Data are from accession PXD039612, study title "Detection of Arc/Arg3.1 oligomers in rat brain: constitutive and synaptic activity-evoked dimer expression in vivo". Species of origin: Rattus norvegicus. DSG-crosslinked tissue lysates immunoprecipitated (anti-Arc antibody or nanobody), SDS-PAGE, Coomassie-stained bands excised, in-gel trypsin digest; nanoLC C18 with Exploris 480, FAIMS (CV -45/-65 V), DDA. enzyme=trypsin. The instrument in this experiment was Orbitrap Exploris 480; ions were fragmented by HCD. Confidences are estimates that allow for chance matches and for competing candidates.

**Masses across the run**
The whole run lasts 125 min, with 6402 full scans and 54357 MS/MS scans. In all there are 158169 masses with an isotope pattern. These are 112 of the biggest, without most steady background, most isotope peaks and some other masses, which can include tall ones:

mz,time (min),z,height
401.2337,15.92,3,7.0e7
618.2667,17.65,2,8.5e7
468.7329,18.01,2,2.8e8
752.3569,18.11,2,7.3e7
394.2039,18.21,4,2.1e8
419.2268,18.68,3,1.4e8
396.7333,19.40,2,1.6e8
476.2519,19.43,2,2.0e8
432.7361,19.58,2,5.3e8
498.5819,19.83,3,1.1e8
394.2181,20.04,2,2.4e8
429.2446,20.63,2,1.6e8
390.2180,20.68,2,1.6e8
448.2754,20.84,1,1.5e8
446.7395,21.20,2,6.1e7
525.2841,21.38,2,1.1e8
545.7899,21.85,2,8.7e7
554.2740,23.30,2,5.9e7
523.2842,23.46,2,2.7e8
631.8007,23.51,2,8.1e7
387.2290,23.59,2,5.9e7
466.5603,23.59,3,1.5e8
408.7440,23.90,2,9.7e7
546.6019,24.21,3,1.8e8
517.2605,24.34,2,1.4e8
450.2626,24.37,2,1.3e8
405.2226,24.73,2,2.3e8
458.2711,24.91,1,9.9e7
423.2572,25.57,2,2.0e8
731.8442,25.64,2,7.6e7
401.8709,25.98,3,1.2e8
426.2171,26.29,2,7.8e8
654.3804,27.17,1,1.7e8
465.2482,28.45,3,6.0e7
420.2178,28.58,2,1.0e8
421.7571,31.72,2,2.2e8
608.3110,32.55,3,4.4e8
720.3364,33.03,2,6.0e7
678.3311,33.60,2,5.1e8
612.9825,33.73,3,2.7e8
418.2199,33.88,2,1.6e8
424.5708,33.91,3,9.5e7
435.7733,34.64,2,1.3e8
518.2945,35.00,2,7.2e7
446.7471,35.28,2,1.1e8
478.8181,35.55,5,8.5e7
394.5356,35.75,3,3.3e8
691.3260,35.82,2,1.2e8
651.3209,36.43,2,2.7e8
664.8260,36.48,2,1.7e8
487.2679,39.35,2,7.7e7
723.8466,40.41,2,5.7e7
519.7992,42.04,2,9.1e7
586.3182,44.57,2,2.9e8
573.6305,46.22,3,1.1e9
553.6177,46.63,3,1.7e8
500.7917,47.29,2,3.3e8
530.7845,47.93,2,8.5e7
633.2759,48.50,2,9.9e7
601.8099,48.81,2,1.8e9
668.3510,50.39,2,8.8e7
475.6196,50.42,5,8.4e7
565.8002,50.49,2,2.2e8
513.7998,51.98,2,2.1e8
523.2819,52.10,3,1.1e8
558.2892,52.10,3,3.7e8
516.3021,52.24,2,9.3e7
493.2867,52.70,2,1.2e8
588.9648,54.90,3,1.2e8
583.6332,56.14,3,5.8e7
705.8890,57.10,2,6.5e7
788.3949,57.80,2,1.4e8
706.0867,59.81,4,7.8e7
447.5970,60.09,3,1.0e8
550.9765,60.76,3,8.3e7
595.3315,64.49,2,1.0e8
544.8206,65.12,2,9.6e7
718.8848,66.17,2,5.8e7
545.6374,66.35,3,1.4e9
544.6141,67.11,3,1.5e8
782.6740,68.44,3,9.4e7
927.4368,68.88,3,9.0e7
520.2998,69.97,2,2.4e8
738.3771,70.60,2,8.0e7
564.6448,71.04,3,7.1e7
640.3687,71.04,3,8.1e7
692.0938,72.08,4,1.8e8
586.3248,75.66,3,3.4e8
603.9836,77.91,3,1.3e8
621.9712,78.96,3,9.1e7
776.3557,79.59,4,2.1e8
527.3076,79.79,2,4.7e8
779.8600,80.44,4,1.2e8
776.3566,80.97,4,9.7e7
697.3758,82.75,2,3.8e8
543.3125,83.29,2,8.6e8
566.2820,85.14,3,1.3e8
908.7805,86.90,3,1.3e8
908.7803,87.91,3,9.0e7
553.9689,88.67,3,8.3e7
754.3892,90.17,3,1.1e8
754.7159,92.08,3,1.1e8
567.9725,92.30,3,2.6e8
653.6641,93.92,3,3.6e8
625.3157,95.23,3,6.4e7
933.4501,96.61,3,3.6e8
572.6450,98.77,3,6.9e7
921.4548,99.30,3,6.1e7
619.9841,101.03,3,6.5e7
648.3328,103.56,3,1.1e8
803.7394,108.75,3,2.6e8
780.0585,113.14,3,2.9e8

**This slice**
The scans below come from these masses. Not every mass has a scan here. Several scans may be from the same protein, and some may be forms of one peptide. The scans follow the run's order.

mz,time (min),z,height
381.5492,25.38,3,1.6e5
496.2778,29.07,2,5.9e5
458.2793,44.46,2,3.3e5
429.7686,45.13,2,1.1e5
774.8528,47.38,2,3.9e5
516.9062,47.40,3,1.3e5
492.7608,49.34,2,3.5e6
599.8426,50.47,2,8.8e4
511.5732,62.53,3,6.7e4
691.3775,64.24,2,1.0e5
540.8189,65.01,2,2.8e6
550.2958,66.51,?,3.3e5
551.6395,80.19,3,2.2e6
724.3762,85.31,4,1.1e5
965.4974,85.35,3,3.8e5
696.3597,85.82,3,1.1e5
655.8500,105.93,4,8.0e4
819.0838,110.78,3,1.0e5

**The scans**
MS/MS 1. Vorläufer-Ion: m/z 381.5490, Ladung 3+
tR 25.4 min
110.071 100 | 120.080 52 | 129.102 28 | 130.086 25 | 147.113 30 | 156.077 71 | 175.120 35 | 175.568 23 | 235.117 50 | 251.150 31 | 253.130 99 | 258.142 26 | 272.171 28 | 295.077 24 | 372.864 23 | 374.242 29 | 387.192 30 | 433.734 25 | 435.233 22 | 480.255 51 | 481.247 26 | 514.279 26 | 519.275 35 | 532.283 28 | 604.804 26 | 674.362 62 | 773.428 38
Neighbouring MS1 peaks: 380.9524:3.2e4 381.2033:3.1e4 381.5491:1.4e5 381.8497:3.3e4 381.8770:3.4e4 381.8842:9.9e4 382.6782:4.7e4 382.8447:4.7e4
Peak labels: no assignments
Candidate peptides: none found

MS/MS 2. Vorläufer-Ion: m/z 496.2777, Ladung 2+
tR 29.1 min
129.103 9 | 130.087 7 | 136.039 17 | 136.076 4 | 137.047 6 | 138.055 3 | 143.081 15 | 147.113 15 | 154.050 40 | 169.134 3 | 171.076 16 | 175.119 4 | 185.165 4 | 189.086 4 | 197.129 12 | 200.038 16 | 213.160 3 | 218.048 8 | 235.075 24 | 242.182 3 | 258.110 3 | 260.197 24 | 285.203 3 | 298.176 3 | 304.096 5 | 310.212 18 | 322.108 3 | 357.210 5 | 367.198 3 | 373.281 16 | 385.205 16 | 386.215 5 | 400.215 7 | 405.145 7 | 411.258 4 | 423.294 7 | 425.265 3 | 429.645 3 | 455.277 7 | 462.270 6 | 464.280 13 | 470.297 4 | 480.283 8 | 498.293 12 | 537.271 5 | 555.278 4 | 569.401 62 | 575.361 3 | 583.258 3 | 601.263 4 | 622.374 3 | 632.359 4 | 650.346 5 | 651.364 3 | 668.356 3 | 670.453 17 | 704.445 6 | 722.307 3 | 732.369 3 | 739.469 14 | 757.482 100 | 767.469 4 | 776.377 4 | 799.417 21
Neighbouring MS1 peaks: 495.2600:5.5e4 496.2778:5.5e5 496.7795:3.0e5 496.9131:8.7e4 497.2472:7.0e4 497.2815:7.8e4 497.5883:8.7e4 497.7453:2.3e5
Peak labels: y1 147.113, y2 260.197, y3 373.281, y5 569.401, y5++ 285.203, y6 670.453, y7 757.482, b2 235.075, b3 322.108, b7 732.369, y1-H2O 129.103, y1-NH3 130.087, y7-H2O 739.469, b2-CH4SO 171.076, b3-CH4SO 258.110, b3-H2O 304.096, b4-H2O 405.145, b6-CH4SO 555.278, b6-H2O 601.263, parent-CH4SO++ 464.280, internal-PV-CO 169.134, internal-VI-CO 185.165, internal-ST 189.086, internal-PV 197.129, internal-VI 213.160, internal-TPV 298.176, internal-PVI 310.212, internal-STPV 385.205, internal-TPVI 411.258, internal-PVIL 423.294
Candidate peptides:
- SM[Oxidation]STPVILK (0.99)
Protein: Acyl-CoA thioesterase 9 (Acot9, F7ETS0)

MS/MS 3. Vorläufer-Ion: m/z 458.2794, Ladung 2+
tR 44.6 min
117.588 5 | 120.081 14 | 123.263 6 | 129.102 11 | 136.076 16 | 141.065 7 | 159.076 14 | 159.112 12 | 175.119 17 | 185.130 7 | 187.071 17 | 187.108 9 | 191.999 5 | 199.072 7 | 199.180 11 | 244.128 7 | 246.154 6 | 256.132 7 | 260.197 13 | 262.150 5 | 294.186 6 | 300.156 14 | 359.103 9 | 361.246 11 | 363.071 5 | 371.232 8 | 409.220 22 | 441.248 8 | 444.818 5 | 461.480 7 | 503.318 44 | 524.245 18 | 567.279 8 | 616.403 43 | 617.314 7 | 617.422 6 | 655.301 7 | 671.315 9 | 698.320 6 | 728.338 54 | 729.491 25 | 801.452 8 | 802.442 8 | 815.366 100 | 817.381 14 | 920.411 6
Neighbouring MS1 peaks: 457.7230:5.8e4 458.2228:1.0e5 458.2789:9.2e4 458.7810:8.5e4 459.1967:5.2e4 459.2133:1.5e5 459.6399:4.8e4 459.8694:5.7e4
Peak labels: y2 260.197, y3 361.246, y5 503.318, y6 616.403, y7 729.491, b2 187.071, b3 300.156, y1-H2O 129.102, a2 159.076, internal-AAT 244.128
Candidate peptides:
- GELLAATLK (0.99)
Protein: Kaptin (Actin binding protein) (Predicted), isoform CRA_a (Kptn, B2RYG4)

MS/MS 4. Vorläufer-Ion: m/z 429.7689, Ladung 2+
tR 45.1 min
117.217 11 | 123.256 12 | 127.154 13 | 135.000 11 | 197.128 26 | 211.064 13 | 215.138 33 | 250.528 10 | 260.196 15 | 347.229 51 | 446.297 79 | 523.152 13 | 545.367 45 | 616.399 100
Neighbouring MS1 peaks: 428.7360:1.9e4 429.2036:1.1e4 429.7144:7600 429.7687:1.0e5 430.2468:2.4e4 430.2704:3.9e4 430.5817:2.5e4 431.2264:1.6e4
Peak labels: y2 260.196, y3 347.229, y4 446.297, y5 545.367, y6 616.399, a2 215.138
Candidate peptides:
- ELAVVSLK (0.99)
Protein: Kaptin (Actin binding protein) (Predicted), isoform CRA_a (Kptn, B2RYG4)

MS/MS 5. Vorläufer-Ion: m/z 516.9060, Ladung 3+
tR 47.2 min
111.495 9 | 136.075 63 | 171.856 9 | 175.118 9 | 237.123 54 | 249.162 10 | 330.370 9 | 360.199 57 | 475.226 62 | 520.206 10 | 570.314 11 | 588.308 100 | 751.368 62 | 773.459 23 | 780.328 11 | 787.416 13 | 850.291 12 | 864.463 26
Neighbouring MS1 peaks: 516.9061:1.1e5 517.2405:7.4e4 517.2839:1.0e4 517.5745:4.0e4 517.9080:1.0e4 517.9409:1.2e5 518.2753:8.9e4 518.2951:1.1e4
Peak labels: y1 175.118, y3 360.199, y4 475.226, y5 588.308, y6 751.368, y7 864.463, b5-H2O 520.206, b7-H2O 780.328, a2 237.123, Imm-Y 136.075
Candidate peptides:
- TYGESM[Oxidation]LYLDGQR (0.99)
Protein: Acyl-CoA thioesterase 9 (Acot9, F7ETS0)

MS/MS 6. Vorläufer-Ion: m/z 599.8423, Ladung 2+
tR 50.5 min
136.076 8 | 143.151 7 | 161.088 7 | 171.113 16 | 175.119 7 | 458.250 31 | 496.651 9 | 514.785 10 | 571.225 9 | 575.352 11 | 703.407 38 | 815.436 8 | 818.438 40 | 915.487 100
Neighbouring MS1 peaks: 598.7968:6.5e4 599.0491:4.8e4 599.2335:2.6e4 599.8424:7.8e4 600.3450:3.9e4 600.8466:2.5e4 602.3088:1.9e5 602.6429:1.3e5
Peak labels: y1 175.119, y5 575.352, y7 703.407, y8 818.438, y9 915.487, y9++ 458.250, y10++ 514.785, b2 171.113
Candidate peptides:
- VALPDGATVTVR (0.99)
Protein: Sorting nexin-27 (Snx27, Q8K4V4)

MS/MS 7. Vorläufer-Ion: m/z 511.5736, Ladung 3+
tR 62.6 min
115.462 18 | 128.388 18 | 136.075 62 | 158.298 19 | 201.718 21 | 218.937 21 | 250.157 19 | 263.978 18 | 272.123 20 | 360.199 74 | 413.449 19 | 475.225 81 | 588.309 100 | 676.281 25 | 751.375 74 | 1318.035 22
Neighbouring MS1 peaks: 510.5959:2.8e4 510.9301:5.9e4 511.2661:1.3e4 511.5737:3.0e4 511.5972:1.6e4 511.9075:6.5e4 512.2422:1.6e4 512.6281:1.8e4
Relative to scan 5, this peptide measures about 16.00 Da lighter. Recurring here: scan 5's y3, y4, y5 and y6.
Peak labels: y3 360.199, y4 475.225, y5 588.309, y6 751.375, Imm-Y 136.075
Candidate peptides:
- TYGESMLYLDGQR (0.90)
Protein: Acyl-CoA thioesterase 9 (Acot9, F7ETS0)

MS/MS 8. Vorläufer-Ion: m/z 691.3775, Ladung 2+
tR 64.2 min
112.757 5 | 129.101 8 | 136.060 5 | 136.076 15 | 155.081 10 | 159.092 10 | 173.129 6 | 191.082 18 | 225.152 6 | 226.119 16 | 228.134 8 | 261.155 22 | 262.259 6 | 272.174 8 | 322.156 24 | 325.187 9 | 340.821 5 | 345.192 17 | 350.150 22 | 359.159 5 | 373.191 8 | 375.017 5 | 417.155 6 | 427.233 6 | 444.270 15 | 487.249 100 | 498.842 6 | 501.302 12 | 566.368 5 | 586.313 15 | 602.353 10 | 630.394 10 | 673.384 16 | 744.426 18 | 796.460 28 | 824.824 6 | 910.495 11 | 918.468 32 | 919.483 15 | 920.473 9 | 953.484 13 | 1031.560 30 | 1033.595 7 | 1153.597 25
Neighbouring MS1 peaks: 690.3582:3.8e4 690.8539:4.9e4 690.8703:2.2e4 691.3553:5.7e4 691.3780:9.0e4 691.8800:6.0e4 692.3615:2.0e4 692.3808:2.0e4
Peak labels: y2 261.155, y4 487.249, y5 586.313, y7 796.460, y8 910.495, b2 155.081, b3 226.119, b4 373.191, y1-H2O 129.101, a4 345.192, internal-NPL 325.187
Candidate peptides:
- GPAFVNPLVPENK (0.99)
Protein: Acyl-CoA thioesterase 9 (Acot9, F7ETS0)

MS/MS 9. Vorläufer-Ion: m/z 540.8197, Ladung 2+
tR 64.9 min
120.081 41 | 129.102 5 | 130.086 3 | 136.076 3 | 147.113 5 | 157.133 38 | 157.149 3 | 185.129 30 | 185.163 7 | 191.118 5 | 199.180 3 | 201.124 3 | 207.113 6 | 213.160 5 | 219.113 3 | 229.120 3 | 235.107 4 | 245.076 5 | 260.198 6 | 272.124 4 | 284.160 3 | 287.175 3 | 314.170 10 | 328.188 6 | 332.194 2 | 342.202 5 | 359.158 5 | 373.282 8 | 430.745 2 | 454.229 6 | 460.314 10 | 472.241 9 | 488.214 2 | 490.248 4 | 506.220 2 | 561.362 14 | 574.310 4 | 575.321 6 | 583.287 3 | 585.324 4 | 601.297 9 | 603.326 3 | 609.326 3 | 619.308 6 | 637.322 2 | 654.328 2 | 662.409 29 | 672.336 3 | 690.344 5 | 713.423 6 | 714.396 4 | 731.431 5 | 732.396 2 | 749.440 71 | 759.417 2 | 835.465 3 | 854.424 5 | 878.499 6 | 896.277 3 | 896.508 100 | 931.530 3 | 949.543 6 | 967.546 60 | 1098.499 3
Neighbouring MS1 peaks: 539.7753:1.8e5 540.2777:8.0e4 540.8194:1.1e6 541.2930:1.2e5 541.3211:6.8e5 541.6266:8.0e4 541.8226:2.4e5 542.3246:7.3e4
Peak labels: y1 147.113, y2 260.198, y3 373.282, y4 460.314, y5 561.362, y6 662.409, y7 749.440, y8 896.508, y9 967.546, b2 185.129, b3 332.194, y1-H2O 129.102, y1-NH3 130.086, y7-H2O 731.431, y8-H2O 878.499, y9-H2O 949.543, b7-H2O 690.344, a2 157.133, internal-AF-CO 191.118, internal-SL 201.124, internal-FS-CO 207.113, internal-AF 219.113, internal-FS 235.107, Imm-F 120.081
Candidate peptides:
- IAFSTTSLLK (0.99)
Protein: Acyl-CoA thioesterase 9 (Acot9, F7ETS0)

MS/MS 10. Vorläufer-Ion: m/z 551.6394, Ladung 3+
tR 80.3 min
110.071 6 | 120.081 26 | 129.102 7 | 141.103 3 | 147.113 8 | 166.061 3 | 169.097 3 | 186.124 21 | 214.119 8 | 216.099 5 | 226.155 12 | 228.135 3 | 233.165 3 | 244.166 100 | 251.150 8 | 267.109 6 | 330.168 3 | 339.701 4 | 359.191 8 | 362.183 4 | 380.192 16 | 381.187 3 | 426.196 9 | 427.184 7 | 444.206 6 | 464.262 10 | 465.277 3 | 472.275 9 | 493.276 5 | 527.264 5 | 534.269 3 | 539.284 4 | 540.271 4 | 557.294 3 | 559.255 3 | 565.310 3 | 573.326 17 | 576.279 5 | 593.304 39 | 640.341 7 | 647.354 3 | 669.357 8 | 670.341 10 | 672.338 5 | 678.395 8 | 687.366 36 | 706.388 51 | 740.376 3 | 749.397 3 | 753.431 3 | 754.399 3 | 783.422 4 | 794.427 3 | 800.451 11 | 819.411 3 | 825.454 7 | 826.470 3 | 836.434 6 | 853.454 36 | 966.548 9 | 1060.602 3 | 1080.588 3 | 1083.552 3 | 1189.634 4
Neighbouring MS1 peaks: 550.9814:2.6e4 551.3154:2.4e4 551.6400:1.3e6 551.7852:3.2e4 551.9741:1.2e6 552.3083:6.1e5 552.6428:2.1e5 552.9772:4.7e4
Peak labels: y1 147.113, y2 244.166, y3 359.191, y4 472.275, y5 573.326, y6 687.366, y7 800.451, y9 1060.602, y10 1189.634, b2 214.119, b4 464.262, b5 593.304, b6 706.388, b7 853.454, b8 966.548, b9 1080.588, y1-H2O 129.102, y2-H2O 226.155, y6-H2O 669.357, y6-NH3 670.341, y7-NH3 783.422, b5-NH3 576.279, b7-NH3 836.434, a2 186.124, a5 565.310, a6 678.395, internal-NT 216.099, internal-LN 228.135, internal-IH 251.150, internal-HE 267.109, internal-TLD 330.168, internal-IHE-H2O 362.183, internal-IHE 380.192, internal-NTLD 444.206, internal-IHEL 493.276, internal-HELF 527.264, Imm-H 110.071, Imm-F 120.081
Candidate peptides:
- NVIHELFLNTLDPK (0.99)
Protein: Acyl-CoA thioesterase 9 (Acot9, F7ETS0)

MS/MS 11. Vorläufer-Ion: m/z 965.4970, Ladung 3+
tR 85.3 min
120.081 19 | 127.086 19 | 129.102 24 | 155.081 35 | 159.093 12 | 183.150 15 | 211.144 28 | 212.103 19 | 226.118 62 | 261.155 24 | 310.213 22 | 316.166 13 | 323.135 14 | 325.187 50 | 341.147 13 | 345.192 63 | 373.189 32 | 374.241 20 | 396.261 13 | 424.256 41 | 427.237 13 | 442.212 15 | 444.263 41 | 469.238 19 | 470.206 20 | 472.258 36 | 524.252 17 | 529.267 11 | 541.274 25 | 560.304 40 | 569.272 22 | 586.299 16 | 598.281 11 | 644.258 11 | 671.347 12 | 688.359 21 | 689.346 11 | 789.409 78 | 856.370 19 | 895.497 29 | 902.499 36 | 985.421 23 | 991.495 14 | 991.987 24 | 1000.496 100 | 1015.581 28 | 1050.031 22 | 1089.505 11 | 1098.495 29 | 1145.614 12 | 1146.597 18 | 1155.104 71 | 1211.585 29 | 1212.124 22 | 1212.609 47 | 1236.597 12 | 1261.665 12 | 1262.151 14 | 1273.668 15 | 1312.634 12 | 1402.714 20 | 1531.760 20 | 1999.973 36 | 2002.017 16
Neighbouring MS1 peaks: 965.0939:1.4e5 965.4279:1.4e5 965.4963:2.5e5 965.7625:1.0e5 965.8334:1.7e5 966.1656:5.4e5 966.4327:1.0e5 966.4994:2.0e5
Against scan 8, this peptide measures about 1512.73 Da heavier. The peaks in common include scan 8's b2, b3, b4 and y2. Shifted by that mass: scan 8's y4 to 1999.973 (y17 here).
Peak labels: y2 261.155, y3 374.241, y5 560.304, y6 688.359, y7 789.409, y8 902.499, y9 1015.581, y11 1273.668, y12 1402.714, y13 1531.760, y17 1999.973, y17++ 1000.496, y18++ 1050.031, y20++ 1155.104, y21++ 1212.124, y22++ 1261.665, b2 155.081, b3 226.118, b4 373.189, b5 472.258, b6 586.299, b9 895.497, y1-H2O 129.102, y6-NH3 671.347, y17-H2O++ 991.495, y17-NH3++ 991.987, y20-NH3++ 1146.597, b6-NH3 569.272, a2 127.086, a4 345.192, a5 444.263, internal-PL-CO 183.150, internal-PL 211.144, internal-NP 212.103, internal-PLV 310.213, internal-PAF 316.166, internal-PEN-H2O 323.135, internal-NPL 325.187, internal-PEN 341.147, internal-VNPL 424.256, internal-PENK 469.238, internal-PENKE 598.281, Imm-F 120.081
Candidate peptides:
- GPAFVNPLVPENKEEEELITQGELNK (0.99)
Protein: Acyl-CoA thioesterase 9 (Acot9, F7ETS0)

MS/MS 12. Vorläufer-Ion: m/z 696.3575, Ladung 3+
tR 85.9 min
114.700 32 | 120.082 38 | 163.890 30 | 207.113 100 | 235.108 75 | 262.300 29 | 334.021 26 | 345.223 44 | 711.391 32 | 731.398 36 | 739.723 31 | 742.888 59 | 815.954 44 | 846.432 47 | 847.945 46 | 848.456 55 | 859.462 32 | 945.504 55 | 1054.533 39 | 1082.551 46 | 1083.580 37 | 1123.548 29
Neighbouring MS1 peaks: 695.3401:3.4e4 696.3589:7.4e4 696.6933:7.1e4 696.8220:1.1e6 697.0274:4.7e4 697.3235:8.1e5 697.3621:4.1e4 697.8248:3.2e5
Peak labels: y3 345.223, y7 731.398, y8 846.432, y9 945.504, y10 1082.551, y14++ 742.888, y16++ 847.945, b2 235.108, a2 207.113, Imm-F 120.082
Candidate peptides:
- SFASPLLAM[Oxidation]AHVDLTGDGLR (0.90)
Protein: Kaptin (Actin binding protein) (Predicted), isoform CRA_a (Kptn, B2RYG4)

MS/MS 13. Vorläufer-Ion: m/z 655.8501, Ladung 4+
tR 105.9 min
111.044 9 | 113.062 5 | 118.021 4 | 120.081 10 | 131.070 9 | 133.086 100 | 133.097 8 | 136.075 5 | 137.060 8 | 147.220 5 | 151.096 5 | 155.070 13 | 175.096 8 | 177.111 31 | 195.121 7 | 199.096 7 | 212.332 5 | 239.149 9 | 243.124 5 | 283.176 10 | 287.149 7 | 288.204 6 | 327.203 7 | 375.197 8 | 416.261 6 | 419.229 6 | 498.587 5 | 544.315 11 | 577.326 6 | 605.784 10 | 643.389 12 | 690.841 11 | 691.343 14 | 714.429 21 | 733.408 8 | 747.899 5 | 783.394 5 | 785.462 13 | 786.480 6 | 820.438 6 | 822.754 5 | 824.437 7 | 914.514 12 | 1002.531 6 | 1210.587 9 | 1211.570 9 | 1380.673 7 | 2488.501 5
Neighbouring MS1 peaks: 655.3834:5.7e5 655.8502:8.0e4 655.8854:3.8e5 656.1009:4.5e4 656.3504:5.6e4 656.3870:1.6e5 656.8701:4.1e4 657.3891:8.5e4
Peak labels: y2 288.204, y3 416.261, y4 544.315, y5 643.389, y6 714.429, y7 785.462, y8 914.514, b12++ 605.784, b14 1380.673, b14++ 690.841, b8-H2O 820.438, internal-AIAA 327.203, b14++ isotope 691.343
Candidate peptides:
- TSVAQTHLEDAGVAIAAAEAAVQQLR (0.90)
Protein: Protein piccolo (Pclo, Q9JKS6)

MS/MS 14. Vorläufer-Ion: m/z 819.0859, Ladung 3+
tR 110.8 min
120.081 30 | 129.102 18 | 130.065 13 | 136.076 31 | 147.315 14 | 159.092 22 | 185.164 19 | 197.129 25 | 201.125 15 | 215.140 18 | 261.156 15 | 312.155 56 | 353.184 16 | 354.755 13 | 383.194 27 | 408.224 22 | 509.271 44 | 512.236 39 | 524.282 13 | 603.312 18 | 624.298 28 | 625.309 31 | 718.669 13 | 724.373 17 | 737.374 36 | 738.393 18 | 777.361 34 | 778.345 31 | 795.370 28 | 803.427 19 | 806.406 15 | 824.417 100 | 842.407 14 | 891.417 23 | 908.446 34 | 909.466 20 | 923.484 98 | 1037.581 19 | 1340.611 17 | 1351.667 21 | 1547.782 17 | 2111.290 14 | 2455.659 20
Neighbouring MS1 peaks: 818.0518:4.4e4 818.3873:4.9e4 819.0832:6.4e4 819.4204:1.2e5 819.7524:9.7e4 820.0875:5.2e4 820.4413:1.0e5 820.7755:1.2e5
Peak labels: y2 261.156, y3 408.224, y4 509.271, y5 624.298, y6 737.374, y7 824.417, y8 923.484, y12 1351.667, y14 1547.782, b6 795.370, b7 908.446, y1-H2O 129.102, y7-H2O 806.406, b3-H2O 353.184, b6-H2O 777.361, b6-NH3 778.345, b7-NH3 891.417, a2 215.140, internal-PV 197.129, internal-PVD 312.155, internal-PVDA 383.194, internal-PVDAE 512.236, Imm-F 120.081, Imm-Y 136.076
Candidate peptides:
- ELQFNYIPVDAEIVSIDTFNK (0.99)
Protein: Kaptin (Actin binding protein) (Predicted), isoform CRA_a (Kptn, B2RYG4)

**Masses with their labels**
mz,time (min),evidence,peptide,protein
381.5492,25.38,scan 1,unassigned,-
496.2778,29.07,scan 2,SM[Oxidation]STPVILK,Acot9
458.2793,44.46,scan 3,GELLAATLK,Kptn
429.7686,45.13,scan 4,ELAVVSLK,Kptn
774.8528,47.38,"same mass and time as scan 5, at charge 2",TYGESM[Oxidation]LYLDGQR,Acot9
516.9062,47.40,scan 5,TYGESM[Oxidation]LYLDGQR,Acot9
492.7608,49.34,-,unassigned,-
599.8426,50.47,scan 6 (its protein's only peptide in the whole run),VALPDGATVTVR,Snx27 (rests on one peptide)
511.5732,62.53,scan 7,TYGESMLYLDGQR,Acot9
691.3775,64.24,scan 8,GPAFVNPLVPENK,Acot9
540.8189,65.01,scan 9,IAFSTTSLLK,Acot9
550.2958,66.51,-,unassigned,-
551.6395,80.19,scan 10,NVIHELFLNTLDPK,Acot9
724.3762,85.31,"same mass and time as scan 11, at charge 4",GPAFVNPLVPENKEEEELITQGELNK,Acot9
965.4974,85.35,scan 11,GPAFVNPLVPENKEEEELITQGELNK,Acot9
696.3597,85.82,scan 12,SFASPLLAM[Oxidation]AHVDLTGDGLR,Kptn
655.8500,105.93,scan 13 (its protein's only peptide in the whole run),TSVAQTHLEDAGVAIAAAEAAVQQLR,Pclo (rests on one peptide)
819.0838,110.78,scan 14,ELQFNYIPVDAEIVSIDTFNK,Kptn

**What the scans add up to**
- Scans 2, 5, 7, 8, 9, 10 and 11: 6 peptides of Acyl-CoA thioesterase 9 (Acot9, F7ETS0). These scans cover residues 218-243, 247-256, 265-278, 414-426 and 430-438 of its 445 residues.
- Scans 3, 4, 12 and 14: 4 peptides of Kaptin (Actin binding protein) (Predicted), isoform CRA_a (Kptn, B2RYG4). These scans cover residues 38-46, 67-87 and 356-383 of its 430 residues.